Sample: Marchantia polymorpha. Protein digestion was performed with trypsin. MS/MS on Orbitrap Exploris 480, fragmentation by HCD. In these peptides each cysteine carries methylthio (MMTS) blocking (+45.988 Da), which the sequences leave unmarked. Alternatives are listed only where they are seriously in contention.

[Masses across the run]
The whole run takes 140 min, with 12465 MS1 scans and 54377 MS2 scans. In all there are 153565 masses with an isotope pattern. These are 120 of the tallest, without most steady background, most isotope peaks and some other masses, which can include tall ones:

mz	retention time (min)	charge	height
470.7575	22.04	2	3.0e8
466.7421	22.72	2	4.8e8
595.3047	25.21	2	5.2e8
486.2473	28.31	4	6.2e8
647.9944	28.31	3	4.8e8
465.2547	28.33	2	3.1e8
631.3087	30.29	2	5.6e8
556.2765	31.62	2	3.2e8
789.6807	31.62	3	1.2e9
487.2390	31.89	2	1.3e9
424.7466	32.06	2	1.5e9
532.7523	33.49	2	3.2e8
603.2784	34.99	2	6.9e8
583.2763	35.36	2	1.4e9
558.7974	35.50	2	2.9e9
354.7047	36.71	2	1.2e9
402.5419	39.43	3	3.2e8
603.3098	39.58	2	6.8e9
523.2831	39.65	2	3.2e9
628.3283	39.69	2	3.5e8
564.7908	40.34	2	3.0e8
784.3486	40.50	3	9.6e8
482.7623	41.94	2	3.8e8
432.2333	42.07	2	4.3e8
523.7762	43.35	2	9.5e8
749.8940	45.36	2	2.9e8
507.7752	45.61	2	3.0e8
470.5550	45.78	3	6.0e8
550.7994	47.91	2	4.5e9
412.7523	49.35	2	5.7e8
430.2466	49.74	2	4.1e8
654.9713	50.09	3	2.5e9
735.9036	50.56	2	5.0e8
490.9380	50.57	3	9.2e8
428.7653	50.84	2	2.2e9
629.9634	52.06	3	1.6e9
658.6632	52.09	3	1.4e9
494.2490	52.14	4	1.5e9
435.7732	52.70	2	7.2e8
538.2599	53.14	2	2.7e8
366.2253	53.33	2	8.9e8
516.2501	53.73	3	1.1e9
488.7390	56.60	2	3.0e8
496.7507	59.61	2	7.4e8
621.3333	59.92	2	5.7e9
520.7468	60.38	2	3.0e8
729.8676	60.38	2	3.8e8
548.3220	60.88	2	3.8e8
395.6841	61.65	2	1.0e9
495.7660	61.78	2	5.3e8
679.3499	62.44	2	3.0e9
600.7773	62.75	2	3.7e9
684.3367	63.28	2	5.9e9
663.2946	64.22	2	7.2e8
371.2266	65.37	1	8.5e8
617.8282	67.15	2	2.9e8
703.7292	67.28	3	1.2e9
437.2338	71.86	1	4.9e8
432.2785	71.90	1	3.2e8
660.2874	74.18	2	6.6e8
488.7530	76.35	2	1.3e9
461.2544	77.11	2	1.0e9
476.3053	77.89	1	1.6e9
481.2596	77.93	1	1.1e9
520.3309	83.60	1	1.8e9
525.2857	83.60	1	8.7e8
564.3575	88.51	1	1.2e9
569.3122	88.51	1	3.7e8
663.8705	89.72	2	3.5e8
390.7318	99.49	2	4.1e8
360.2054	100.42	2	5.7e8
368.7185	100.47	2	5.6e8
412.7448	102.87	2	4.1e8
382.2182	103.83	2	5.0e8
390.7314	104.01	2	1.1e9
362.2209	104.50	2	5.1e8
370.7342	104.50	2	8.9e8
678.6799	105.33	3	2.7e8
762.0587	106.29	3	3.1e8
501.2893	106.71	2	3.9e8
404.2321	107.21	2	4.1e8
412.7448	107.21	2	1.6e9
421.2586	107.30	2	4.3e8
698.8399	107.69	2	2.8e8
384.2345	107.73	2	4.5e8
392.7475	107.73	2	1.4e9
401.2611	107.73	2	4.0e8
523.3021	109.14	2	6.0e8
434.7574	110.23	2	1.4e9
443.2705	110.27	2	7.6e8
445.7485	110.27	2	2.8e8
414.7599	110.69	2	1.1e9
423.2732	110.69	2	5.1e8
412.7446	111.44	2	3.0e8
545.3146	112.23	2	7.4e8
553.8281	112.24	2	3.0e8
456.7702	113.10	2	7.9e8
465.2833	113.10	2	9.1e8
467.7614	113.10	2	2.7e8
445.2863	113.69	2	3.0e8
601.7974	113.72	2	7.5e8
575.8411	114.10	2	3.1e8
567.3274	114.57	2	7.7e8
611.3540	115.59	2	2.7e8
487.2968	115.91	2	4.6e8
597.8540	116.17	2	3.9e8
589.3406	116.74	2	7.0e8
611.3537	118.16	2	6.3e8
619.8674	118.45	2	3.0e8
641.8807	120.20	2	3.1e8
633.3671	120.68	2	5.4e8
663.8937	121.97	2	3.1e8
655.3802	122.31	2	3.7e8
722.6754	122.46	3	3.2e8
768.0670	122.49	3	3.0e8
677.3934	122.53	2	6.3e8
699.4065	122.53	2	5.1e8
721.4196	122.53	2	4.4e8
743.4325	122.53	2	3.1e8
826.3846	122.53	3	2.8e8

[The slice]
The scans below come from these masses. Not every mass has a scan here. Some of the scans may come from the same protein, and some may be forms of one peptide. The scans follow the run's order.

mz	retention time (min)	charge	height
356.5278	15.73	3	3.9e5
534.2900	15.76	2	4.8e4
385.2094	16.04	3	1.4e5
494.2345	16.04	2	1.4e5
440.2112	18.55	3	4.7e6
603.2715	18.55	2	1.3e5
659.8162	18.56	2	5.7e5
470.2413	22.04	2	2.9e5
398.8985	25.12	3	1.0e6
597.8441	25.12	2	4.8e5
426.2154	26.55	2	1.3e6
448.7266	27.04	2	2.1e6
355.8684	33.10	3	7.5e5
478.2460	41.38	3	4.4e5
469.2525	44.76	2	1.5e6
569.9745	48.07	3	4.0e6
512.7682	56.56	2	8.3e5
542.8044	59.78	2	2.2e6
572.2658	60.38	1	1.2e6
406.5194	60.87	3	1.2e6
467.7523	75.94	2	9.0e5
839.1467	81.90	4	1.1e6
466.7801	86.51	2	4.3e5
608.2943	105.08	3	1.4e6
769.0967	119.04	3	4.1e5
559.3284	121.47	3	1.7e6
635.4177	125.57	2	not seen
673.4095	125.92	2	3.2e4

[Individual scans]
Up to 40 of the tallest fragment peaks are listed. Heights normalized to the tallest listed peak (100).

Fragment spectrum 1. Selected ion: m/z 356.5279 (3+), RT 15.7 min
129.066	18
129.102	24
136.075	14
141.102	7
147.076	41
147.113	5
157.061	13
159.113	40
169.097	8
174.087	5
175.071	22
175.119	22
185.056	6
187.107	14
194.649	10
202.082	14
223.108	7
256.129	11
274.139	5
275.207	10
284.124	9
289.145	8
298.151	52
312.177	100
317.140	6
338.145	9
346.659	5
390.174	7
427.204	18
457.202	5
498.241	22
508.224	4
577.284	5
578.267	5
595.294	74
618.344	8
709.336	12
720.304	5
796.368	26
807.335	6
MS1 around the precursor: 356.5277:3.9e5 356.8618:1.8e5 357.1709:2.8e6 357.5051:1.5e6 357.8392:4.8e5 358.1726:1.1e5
Identified fragments: y1 147.113, y2 275.207, y3^2 194.649, y5 618.344, y1-18 129.102, Imm-Y 136.075
Proposed peptide: KASYDDIKK (90%)
Apparently also in the isolation window: SSVSNPADHR (3+), giving b2 175.071, y1 175.119, b3 274.139, y2 312.177, y3 427.204, y4 498.241, y5 595.294, y6 709.336, y7 796.368

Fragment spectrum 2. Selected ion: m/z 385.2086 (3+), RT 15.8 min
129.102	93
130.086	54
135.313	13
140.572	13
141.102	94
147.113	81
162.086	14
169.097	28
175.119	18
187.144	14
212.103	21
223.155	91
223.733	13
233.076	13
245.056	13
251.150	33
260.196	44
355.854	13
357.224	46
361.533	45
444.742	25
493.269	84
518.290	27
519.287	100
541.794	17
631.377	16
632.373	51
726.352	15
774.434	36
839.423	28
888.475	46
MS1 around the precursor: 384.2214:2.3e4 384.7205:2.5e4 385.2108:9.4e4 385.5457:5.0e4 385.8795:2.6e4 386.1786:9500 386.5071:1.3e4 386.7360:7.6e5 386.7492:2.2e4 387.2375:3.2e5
Identified fragments: y1 147.113, y2 260.196, y6 774.434, y7 888.475, y7^2 444.742, y8^2 493.269, y9^2 541.794, y9^3 361.533, b2 169.097, y1-18 129.102, y1-17 130.086, a2 141.102, int(PN) 212.103
Proposed peptide: APPNKQEELK (90%)

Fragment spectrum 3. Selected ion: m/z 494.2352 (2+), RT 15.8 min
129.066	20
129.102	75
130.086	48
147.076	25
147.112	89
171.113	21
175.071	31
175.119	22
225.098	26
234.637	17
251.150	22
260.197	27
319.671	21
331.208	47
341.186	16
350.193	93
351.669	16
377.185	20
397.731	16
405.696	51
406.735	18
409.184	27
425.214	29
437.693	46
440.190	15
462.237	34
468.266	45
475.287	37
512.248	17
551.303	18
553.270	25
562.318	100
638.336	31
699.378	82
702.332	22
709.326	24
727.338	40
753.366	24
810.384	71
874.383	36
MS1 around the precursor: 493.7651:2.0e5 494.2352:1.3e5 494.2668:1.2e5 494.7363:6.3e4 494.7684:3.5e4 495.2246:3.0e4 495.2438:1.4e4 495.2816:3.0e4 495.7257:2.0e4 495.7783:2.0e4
Identified fragments: y1 175.119, y3 331.208, y4 468.266, y4^2 234.637, y6 702.332, y6^2 351.669, y7^2 409.184, y8 874.383, y8^2 437.693, b2 171.113, y5-64 551.303, y6-64 638.336, y6-64^2 319.671, y7-64 753.366, y7-64^2 377.185, y8-64 810.384, y8-64^2 405.696, parent-64^2 462.237
Proposed peptide: LGDSM[Oxidation]HGVR (99%)

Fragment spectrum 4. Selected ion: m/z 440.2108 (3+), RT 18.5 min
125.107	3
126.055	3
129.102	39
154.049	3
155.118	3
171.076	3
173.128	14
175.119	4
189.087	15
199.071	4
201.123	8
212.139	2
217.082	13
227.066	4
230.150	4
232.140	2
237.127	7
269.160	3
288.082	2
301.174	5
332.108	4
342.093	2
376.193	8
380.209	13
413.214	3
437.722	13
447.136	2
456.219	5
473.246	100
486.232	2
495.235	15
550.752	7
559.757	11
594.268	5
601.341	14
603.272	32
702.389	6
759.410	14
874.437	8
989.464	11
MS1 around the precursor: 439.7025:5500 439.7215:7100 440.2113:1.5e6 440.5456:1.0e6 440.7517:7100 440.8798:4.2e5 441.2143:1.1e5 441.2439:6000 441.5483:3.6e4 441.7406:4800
Identified fragments: y1 175.119, y2 232.140, y4 376.193, y5 473.246, y5^2 237.127, y6 601.341, y6^2 301.174, y7 702.389, y8 759.410, y8^2 380.209, y9 874.437, y9^2 437.722, y10 989.464, y10^2 495.235, y11^2 559.757, y12^2 603.272, b2 201.123, y5-17 456.219, y10-18^2 486.232, y11-18^2 550.752, y12-18^2 594.268, a2 173.128, int(SE-28) 189.087, int(SE-18) 199.071, int(TK-18) 212.139, int(SE) 217.082, int(TK) 230.150, int(DDG) 288.082, int(SED) 332.108, int(SEDD) 447.136
Proposed peptide: LSEDDGTKPGSGR (99%)

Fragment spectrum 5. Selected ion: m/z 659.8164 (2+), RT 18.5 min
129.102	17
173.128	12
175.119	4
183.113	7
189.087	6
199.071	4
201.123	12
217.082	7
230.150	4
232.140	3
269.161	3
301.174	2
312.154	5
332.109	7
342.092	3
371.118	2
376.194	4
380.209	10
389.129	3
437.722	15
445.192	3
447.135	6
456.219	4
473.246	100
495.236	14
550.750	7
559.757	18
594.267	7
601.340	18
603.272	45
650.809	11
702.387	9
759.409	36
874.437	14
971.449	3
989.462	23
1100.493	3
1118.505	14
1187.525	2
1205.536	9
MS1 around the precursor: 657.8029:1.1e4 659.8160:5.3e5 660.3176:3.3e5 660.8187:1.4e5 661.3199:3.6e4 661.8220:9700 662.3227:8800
Same neutral mass as scan 4, in a different charge state and at about the same time. Shared peaks include that scan's y8, y8^2, y9, y9^2, y10, y10^2, y11^2 and y12^2.
Identified fragments: y1 175.119, y2 232.140, y4 376.194, y5 473.246, y6 601.340, y6^2 301.174, y7 702.387, y8 759.409, y8^2 380.209, y9 874.437, y9^2 437.722, y10 989.462, y10^2 495.236, y11 1118.505, y11^2 559.757, y12 1205.536, y12^2 603.272, b2 201.123, b4 445.192, y5-17 456.219, y10-18 971.449, y11-18 1100.493, y11-18^2 550.750, y12-18 1187.525, y12-18^2 594.267, b2-18 183.113, b3-18 312.154, a2 173.128, parent-18^2 650.809, int(SE-28) 189.087, int(SE-18) 199.071, int(SE) 217.082, int(TK) 230.150, int(SED) 332.109, int(DDGT) 389.129, int(SEDD) 447.135
Proposed peptide: LSEDDGTKPGSGR (99%)

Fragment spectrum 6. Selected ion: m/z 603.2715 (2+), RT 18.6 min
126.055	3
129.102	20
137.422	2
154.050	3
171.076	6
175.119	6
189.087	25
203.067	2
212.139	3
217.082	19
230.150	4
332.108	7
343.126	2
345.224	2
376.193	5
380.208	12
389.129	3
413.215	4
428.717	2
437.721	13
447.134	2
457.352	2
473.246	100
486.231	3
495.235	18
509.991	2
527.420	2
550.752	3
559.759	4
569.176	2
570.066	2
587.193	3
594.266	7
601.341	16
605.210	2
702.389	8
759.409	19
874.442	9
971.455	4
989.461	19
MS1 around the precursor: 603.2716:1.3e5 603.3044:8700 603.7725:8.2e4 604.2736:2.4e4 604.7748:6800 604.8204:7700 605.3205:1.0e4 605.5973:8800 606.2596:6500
Against scan 4, this peptide measures about 113.08 Da lighter. The two peak together, so the shorter may have broken off the longer in the ion source. The peaks in common include scan 4's y7, y8, y8^2, y9, y9^2, y10, y10^2 and y11^2.
Identified fragments: y1 175.119, y4 376.193, y5 473.246, y6 601.341, y7 702.389, y8 759.409, y8^2 380.208, y9 874.442, y9^2 437.721, y10 989.461, y10^2 495.235, y11^2 559.759, b2 217.082, b3 332.108, b4 447.134, b6 605.210, y9-18^2 428.717, y10-18 971.455, y10-18^2 486.231, y11-18^2 550.752, b6-18 587.193, a2 189.087, parent-18^2 594.266, int(TK-18) 212.139, int(TK) 230.150, int(DDGT) 389.129
Proposed peptide: SEDDGTKPGSGR (99%)

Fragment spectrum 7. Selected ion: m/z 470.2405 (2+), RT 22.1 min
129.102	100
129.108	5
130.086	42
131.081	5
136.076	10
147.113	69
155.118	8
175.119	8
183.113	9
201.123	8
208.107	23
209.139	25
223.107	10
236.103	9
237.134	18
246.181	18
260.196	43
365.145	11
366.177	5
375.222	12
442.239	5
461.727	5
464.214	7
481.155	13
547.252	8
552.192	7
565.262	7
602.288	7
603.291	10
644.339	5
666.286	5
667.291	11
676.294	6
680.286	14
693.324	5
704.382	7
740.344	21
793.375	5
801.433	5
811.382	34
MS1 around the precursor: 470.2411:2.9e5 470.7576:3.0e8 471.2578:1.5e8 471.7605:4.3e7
Identified fragments: y1 147.113, y2 260.196, y3 375.222, y6 740.344, y7 811.382, b5 565.262, b6 680.286, b7 793.375, y1-18 129.102, y1-17 130.086, b2-17 183.113, b5-18 547.252, parent-17^2 461.727, int(SYDD) 481.155, Imm-Y 136.076
Proposed peptide: KASYDDIK (99%)

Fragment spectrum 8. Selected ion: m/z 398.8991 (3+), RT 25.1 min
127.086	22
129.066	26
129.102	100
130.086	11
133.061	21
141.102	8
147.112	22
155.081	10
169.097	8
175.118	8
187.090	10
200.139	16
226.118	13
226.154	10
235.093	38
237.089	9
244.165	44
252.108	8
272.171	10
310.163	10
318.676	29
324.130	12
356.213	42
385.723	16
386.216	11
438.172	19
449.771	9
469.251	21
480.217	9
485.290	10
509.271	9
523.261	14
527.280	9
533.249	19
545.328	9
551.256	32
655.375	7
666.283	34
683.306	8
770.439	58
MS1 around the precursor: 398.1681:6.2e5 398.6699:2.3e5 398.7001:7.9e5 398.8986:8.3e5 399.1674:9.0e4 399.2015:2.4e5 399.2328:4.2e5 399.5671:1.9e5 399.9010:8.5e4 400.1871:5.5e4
Identified fragments: y1 147.112, y2 244.165, y5 545.328, y7 770.439, y7^2 385.723, y8^2 449.771, y9^2 485.290, y10^3 356.213, b2 129.066, b3 226.118, y1-18 129.102, y1-17 130.086, y2-18 226.154, y6-18 655.375, int(PQSTL) 527.280
Proposed peptide: AGPAKPQSTLPK (99%)

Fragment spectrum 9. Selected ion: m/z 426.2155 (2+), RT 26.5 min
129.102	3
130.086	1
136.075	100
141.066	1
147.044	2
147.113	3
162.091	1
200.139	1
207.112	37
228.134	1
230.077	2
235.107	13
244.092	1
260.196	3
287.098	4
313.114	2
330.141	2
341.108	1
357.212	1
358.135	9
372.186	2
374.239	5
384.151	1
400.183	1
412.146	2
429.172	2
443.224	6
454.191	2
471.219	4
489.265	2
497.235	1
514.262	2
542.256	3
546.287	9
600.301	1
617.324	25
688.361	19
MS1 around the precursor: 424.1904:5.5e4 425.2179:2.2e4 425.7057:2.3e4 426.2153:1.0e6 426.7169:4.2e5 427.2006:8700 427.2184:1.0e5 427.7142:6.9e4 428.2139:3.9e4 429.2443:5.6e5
Identified fragments: y1 147.113, y2 260.196, y3 374.239, y4 489.265, y5 546.287, y6 617.324, y7 688.361, b2 235.107, y1-18 129.102, y1-17 130.086, y3-17 357.212, y6-17 600.301, a2 207.112, int(NI-28) 200.139, int(NI) 228.134, int(DN) 230.077, int(AGD) 244.092, int(GDN) 287.098, int(AGDN) 358.135, int(GDNI) 400.183, Imm-Y 136.075
Proposed peptide: YAAGDNIK (99%)

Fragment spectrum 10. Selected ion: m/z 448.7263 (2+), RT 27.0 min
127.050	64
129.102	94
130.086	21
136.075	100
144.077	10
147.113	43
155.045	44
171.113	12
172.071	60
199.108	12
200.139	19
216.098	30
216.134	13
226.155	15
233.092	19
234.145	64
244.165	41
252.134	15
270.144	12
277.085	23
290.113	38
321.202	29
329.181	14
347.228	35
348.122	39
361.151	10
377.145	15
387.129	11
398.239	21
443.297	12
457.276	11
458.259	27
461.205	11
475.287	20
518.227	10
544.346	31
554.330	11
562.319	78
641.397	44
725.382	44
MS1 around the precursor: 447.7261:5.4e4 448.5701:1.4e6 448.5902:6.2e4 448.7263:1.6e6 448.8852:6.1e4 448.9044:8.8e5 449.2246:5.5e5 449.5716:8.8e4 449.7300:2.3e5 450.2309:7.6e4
Identified fragments: y1 147.113, y2 234.145, y3 347.228, y4 475.287, y5 562.319, y6 725.382, b2 172.071, y1-18 129.102, y1-17 130.086, y2-18 216.134, y4-18 457.276, y4-17 458.259, b2-17 155.045, a2 144.077, int(SQ) 216.098, int(SQL) 329.181, Imm-Y 136.075
Proposed peptide: GNYSQLSK (99%)
Apparently also in the isolation window: M[Oxidation]EALGNAPTAKPK (3+), giving y2 244.165, b2 277.085, b3 348.122, y4 443.297, b4 461.205, b5 518.227, y5 544.346, y6 641.397

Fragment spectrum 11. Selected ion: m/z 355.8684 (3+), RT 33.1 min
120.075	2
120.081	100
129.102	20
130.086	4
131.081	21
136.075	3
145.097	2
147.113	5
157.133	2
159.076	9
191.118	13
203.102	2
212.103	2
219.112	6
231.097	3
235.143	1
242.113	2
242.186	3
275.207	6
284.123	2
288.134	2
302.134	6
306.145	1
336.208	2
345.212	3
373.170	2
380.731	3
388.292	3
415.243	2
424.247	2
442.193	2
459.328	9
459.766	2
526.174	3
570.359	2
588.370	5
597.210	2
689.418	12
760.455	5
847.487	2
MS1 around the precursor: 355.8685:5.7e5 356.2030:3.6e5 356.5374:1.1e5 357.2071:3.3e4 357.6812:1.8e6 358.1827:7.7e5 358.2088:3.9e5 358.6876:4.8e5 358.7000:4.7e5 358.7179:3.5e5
Identified fragments: y1 147.113, y2 275.207, y3 388.292, y4 459.328, y5 588.370, y6 689.418, y6^2 345.212, y7 760.455, y7^2 380.731, y8 847.487, y8^2 424.247, y9^2 459.766, b2 219.112, b3 306.145, y1-18 129.102, y1-17 130.086, y5-18 570.359, y6-18^2 336.208, y8-18^2 415.243, b3-18 288.134, a2 191.118, int(AS-28) 131.081, int(AS) 159.076, int(TE-28) 203.102, int(TE) 231.097, int(LK) 242.186, int(ATE-18) 284.123, int(ATE) 302.134, int(ATEA) 373.170, Imm-F 120.081
Proposed peptide: FASATEALKK (99%)

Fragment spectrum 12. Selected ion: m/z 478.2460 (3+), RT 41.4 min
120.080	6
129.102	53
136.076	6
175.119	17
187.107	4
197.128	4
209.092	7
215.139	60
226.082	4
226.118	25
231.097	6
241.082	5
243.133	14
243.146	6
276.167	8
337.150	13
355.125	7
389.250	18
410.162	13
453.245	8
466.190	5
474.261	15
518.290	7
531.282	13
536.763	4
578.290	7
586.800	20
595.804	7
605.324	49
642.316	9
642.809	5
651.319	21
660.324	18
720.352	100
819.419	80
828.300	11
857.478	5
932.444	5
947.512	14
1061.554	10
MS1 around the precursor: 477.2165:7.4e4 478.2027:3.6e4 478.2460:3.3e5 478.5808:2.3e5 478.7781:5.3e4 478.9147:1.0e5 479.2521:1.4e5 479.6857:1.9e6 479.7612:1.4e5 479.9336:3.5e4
Identified fragments: y1 175.119, y2 276.167, y3 389.250, y4 518.290, y5 605.324, y6 720.352, y7 819.419, y8 947.512, y8^2 474.261, y9 1061.554, y9^2 531.282, y10^2 595.804, y11^2 660.324, b2 243.133, y10-18^2 586.800, y11-18^2 651.319, a2 215.139, int(NK) 243.146
Proposed peptide: LEENKVDSELTR (99%)

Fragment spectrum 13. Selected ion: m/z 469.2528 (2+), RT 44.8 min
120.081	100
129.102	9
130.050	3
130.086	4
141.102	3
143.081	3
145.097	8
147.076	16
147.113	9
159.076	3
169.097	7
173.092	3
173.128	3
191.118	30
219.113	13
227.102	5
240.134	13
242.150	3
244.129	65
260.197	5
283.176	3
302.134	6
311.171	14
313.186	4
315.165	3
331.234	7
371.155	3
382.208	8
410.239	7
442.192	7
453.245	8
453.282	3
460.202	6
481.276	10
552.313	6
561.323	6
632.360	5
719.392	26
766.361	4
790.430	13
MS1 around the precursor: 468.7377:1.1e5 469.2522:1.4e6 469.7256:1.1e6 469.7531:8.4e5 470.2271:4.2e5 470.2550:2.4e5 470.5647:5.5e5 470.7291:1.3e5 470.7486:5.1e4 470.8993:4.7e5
Compared with scan 11, this peptide measures about 128.09 Da lighter. The peaks in common include that scan's b2 and y1. Shifted by that mass: scan 11's y3 to 260.197 (y2 here), y4 to 331.234 (y3 here), y6 to 561.323 (y5 here), y7 to 632.360 (y6 here), y8 to 719.392 (y7 here).
Identified fragments: y1 147.113, y2 260.197, y3 331.234, y5 561.323, y6 632.360, y7 719.392, y8 790.430, b2 219.113, y1-18 129.102, y1-17 130.086, a2 191.118, int(AT-28) 145.097, int(AS) 159.076, int(AT) 173.092, int(ATE) 302.134, Imm-F 120.081
Proposed peptide: FASATEALK (99%)

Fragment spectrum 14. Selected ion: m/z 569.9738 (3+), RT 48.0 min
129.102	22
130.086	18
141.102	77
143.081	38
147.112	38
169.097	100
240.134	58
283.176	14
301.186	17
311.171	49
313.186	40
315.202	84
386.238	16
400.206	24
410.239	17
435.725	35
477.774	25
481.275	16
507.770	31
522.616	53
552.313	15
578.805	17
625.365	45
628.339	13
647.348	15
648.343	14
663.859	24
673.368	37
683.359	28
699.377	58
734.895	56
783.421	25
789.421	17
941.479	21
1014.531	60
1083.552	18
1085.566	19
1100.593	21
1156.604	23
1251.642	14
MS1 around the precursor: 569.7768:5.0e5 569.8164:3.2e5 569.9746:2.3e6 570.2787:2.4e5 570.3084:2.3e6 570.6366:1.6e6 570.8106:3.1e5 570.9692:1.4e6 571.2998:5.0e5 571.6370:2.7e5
Identified fragments: none
Proposed peptide: no confident match

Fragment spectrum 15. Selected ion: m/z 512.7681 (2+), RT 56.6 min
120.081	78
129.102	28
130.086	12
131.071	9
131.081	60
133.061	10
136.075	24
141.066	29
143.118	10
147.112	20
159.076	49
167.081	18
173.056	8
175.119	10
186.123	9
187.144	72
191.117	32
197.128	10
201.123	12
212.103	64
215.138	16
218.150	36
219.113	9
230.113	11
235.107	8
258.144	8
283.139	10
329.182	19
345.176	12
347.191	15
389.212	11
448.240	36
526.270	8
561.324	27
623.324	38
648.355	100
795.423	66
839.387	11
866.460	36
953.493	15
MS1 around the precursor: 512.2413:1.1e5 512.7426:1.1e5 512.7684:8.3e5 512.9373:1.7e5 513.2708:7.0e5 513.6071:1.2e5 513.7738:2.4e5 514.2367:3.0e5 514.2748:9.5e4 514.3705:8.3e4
Identified fragments: y1 147.112, y2 218.150, y3 347.191, y4 448.240, y5 561.324, y6 648.355, y7 795.423, y8 866.460, y9 953.493, b2 159.076, b3 230.113, y1-18 129.102, y1-17 130.086, y2-17 201.123, y3-18 329.182, y7-18^2 389.212, b2-18 141.066, b3-18 212.103, a2 131.081, int(LT-28) 187.144, int(AF-28) 191.117, int(LT-18) 197.128, int(LT) 215.138, int(AF) 219.113, int(FS) 235.107, Imm-F 120.081
Proposed peptide: ASAFSLTEAK (99%)

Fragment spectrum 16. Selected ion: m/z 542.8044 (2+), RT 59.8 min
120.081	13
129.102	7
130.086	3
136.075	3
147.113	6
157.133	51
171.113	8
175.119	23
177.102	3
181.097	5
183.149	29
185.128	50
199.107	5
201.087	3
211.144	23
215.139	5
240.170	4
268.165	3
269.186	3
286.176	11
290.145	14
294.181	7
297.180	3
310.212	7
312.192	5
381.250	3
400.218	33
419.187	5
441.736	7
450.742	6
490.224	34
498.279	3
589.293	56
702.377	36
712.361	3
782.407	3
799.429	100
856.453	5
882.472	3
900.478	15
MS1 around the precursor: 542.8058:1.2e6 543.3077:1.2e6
Identified fragments: y1 175.119, y2 290.145, y3 419.187, y4 490.224, y5 589.293, y6 702.377, y7 799.429, y7^2 400.218, y8 900.478, y8^2 450.742, b2 185.128, b3 286.176, y7-17 782.407, y8-18 882.472, y8-18^2 441.736, y9-18^2 498.279, b3-18 268.165, a2 157.133, int(VA) 171.113, int(TP-18) 181.097, int(PL-28) 183.149, int(TP) 199.107, int(AE) 201.087, int(PL) 211.144, int(LT) 215.139, int(LTP-18) 294.181, int(PLV) 310.212, int(LTP) 312.192, int(PLVA) 381.250
Proposed peptide: ALTPLVAEDR (99%)

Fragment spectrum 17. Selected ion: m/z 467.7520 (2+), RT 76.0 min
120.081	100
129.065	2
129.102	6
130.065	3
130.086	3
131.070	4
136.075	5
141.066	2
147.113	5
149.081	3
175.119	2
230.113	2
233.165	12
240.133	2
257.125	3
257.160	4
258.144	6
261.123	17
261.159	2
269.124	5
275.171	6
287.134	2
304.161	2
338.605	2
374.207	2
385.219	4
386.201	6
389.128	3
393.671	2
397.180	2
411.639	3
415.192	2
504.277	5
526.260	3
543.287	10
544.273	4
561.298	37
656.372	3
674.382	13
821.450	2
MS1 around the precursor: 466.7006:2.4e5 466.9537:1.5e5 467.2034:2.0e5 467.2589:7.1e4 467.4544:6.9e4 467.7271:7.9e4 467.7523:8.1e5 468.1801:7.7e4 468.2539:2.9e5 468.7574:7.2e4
Identified fragments: y1 147.113, y2 275.171, y4 504.277, y5 561.298, y6 674.382, y7 821.450, b2 261.123, b3 374.207, y1-18 129.102, y1-17 130.086, y2-18 257.160, y2-17 258.144, y3-18 385.219, y3-17 386.201, y5-18 543.287, y5-17 544.273, y6-18 656.372, int(TQ) 230.113, int(FL-28) 233.165, int(QQ) 257.125, int(FL) 261.159, int(GTQ-18) 269.124, int(GTQ) 287.134, int(GTQQ) 415.192, Imm-F 120.081
Proposed peptide: [Acetyl]-AFLGTQQK (99%)

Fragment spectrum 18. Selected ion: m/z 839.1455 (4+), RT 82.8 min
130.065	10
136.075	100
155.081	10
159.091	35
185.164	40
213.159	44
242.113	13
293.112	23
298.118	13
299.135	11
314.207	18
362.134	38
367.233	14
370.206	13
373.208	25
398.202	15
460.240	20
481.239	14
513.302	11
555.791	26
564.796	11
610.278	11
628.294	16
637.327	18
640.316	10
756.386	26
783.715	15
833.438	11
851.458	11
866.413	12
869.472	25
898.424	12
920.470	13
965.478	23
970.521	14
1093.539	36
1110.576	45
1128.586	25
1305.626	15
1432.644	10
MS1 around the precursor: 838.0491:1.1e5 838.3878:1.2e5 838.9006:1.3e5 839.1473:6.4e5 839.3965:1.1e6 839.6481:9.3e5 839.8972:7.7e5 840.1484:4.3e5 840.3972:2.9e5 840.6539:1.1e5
Identified fragments: none
Proposed peptide: unassigned

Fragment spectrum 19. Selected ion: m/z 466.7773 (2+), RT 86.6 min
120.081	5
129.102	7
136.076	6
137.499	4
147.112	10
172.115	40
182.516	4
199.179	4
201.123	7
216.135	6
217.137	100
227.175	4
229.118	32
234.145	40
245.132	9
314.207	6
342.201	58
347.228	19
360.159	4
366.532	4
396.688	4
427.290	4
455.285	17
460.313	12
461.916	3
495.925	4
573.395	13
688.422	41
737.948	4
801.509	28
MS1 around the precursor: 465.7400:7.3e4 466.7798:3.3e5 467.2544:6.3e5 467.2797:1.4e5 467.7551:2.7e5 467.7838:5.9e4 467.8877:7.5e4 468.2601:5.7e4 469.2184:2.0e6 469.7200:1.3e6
Identified fragments: y1 147.112, y2 234.145, y3 347.228, y4 460.313, y5 573.395, y6 688.422, y7 801.509, b2 245.132, b3 360.159, y1-18 129.102, y2-18 216.135, a2 217.137, int(LL-28) 199.179, int(IS) 201.123, int(LL) 227.175, int(LD) 229.118, int(LIS) 314.207, int(LDL) 342.201, int(LLIS) 427.290, int(LDLL) 455.285
Proposed peptide: MLDLLISK (99%)

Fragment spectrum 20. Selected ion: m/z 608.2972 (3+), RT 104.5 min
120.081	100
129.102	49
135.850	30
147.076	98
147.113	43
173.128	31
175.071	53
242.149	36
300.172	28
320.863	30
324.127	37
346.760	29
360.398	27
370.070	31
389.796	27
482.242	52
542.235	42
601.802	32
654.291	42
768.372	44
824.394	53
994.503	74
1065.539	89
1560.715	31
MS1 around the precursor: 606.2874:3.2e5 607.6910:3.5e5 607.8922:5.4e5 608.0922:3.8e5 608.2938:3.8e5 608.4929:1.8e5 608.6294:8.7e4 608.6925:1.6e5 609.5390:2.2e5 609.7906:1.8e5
Identified fragments: y1 147.113, y4 482.242, y6 654.291, y8 824.394, y10 994.503, y11 1065.539, y12^2 601.802, y15^2 768.372, b2 175.071, y1-18 129.102, a2 147.076, int(AGI) 242.149, int(DAH) 324.127, Imm-F 120.081
Proposed peptide: SSIFDAHAGIGLGDGFMK (99%)

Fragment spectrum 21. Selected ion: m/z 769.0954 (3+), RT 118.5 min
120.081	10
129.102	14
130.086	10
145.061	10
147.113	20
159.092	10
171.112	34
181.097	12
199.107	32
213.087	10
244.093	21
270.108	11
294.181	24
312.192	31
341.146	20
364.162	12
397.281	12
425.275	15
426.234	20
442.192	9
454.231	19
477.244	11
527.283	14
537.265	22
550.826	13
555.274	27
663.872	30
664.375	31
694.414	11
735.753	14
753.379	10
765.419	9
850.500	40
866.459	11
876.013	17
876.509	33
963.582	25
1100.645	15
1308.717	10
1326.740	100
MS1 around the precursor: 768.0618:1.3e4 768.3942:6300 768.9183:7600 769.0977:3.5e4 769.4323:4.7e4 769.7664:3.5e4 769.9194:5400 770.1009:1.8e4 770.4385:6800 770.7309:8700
Identified fragments: y1 147.113, y6 694.414, y8 850.500, y9 963.582, y10 1100.645, y10^2 550.826, y12 1326.740, y12^2 663.872, y16^2 876.013, b2 199.107, b5 442.192, b6 555.274, b8 753.379, b9 866.459, y1-18 129.102, y1-17 130.086, y12-18 1308.717, b2-18 181.097, b6-18 537.265, a2 171.112, a6 527.283, int(PN[Deamidated]) 213.087, int(N[Deamidated]GA) 244.093, int(PN[Deamidated]G) 270.108, int(IPT-18) 294.181, int(IPT) 312.192, int(PN[Deamidated]GA) 341.146, int(PEH) 364.162, int(IPTI) 425.275, int(PN[Deamidated]GAI) 454.231, int(IPEH) 477.244, y12^2 isotope 664.375, y16^2 isotope 876.509
Proposed peptide: TPN[Deamidated]GAIPTIIPEHIGVYLGTLK (95%)

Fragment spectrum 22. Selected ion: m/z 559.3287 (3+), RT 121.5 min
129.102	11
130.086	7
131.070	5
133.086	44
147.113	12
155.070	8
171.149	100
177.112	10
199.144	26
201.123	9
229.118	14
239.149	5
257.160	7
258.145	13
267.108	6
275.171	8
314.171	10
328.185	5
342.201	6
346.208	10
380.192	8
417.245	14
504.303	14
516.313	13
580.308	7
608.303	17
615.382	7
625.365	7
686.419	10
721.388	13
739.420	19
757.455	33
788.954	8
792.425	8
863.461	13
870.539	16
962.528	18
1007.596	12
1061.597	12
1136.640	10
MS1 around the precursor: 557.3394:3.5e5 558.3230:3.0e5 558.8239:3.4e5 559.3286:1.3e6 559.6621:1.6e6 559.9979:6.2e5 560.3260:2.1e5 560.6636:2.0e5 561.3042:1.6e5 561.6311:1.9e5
Identified fragments: y1 147.113, y2 275.171, y3 346.208, y4 417.245, y5 516.313, y6 615.382, y7 686.419, y8 757.455, y9 870.539, y10 1007.596, y10^2 504.303, y11 1136.640, y12^2 625.365, y14^2 739.420, y15^2 788.954, b2 199.144, b3 314.171, b10 1061.597, y1-18 129.102, y1-17 130.086, y2-18 257.160, y2-17 258.145, a2 171.149, int(DL-28) 201.123, int(DL) 229.118, int(EH) 267.108, int(VDL) 328.185, int(DLI) 342.201, int(IEH) 380.192
Proposed peptide: VVDLIEHIAAVVAAQK (99%)

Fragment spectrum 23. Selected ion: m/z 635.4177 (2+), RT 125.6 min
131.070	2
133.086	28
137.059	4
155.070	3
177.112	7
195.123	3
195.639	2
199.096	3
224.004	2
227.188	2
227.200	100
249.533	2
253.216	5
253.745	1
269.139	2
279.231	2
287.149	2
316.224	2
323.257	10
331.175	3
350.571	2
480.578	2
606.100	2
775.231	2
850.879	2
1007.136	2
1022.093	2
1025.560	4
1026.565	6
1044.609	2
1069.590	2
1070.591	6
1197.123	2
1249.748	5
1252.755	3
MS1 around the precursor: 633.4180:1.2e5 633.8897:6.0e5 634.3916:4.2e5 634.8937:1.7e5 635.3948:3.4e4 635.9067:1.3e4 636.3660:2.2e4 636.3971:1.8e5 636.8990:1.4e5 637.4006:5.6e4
Identified fragments: none
Proposed peptide: none found

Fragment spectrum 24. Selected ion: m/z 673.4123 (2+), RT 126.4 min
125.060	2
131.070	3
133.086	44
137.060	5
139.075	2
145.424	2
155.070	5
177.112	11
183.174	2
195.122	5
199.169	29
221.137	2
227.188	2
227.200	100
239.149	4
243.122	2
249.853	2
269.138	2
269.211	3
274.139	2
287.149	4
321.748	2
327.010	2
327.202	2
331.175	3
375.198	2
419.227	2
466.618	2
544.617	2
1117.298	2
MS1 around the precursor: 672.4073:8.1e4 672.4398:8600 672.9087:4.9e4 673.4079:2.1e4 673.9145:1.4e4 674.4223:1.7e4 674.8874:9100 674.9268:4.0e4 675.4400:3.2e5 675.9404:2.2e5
Identified fragments: none
Proposed peptide: none found

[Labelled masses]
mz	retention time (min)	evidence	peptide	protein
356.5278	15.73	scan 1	KASYDDIKK	Glyceraldehyde-3-phosphate dehydrogenase (A0AAF6BMP3)
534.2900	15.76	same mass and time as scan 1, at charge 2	KASYDDIKK	Glyceraldehyde-3-phosphate dehydrogenase (A0AAF6BMP3)
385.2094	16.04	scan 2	APPNKQEELK	Transducin/WD40 repeat-like superfamily protein (A0AAF6BT99)
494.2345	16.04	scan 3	LGDSM[Oxidation]HGVR	Transducin/WD40 repeat-like superfamily protein (A0AAF6BT99)
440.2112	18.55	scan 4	LSEDDGTKPGSGR	Transducin/WD40 repeat-like superfamily protein (A0AAF6BT99)
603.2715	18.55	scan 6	SEDDGTKPGSGR	Transducin/WD40 repeat-like superfamily protein (A0AAF6BT99)
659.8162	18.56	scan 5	LSEDDGTKPGSGR	Transducin/WD40 repeat-like superfamily protein (A0AAF6BT99)
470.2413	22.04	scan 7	KASYDDIK	Glyceraldehyde-3-phosphate dehydrogenase (A0AAF6BMP3)
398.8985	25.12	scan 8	AGPAKPQSTLPK	Transducin/WD40 repeat-like superfamily protein (A0AAF6BT99)
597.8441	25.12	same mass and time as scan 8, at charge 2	AGPAKPQSTLPK	Transducin/WD40 repeat-like superfamily protein (A0AAF6BT99)
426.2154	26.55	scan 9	YAAGDNIK	V-type proton ATPase subunit D (A0A176WPJ1)
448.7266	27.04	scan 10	GNYSQLSK	LIM zinc-binding domain-containing protein (A0A176VHV1)
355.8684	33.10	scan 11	FASATEALKK	phosphoglycerate mutase (2,3-diphosphoglycerate-independent) (A0A176WRA1)
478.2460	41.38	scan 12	LEENKVDSELTR	Transducin/WD40 repeat-like superfamily protein (A0AAF6BT99)
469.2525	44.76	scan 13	FASATEALK	phosphoglycerate mutase (2,3-diphosphoglycerate-independent) (A0A176WRA1)
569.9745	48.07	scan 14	unknown	-
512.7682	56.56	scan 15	ASAFSLTEAK	V-type proton ATPase subunit D (A0A176WPJ1)
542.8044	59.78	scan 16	ALTPLVAEDR	TCTP domain-containing protein (A0A176WN70)
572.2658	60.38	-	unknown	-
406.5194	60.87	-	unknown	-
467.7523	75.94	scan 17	[Acetyl]-AFLGTQQK	LIM zinc-binding domain-containing protein (A0A176VHV1)
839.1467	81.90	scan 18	unknown	-
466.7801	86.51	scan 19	MLDLLISK	Transducin/WD40 repeat-like superfamily protein (A0AAF6BT99)
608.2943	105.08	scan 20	SSIFDAHAGIGLGDGFMK	Glyceraldehyde-3-phosphate dehydrogenase (A0AAF6BMP3)
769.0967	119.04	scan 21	TPN[Deamidated]GAIPTIIPEHIGVYLGTLK	Transducin/WD40 repeat-like superfamily protein (A0AAF6BT99)
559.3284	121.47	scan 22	VVDLIEHIAAVVAAQK	a variant or close relative of Glyceraldehyde-3-phosphate dehydrogenase (A0AAF6BMP3)
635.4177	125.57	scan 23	unknown	-
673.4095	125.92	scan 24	unknown	-

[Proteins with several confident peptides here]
- Scans 1, 7, 20 and 22: 4 peptides of Glyceraldehyde-3-phosphate dehydrogenase (Mp_6g02290, A0AAF6BMP3) or of its close relatives.
- Scans 2, 3, 4, 5, 6, 8, 12, 19 and 21: 8 peptides of Transducin/WD40 repeat-like superfamily protein (Mp_6g18150, A0AAF6BT99). These scans cover residues 1071-1082, 1147-1168, 1213-1225, 1301-1309, 1497-1508 and 1640-1657 of its 1736 residues.
- Scans 9 and 15: 2 peptides of V-type proton ATPase subunit D (AXG93_2528s1190, A0A176WPJ1). These scans cover residues 65-82 of its 306 residues.
- Scans 10 and 17: 2 peptides of LIM zinc-binding domain-containing protein (AXG93_1520s1470, A0A176VHV1). These scans cover residues 2-9 and 175-182 of its 195 residues.
- Scans 11 and 13: 2 peptides of phosphoglycerate mutase (2,3-diphosphoglycerate-independent) (AXG93_2528s1830, A0A176WRA1). These scans cover residues 233-242 of its 567 residues.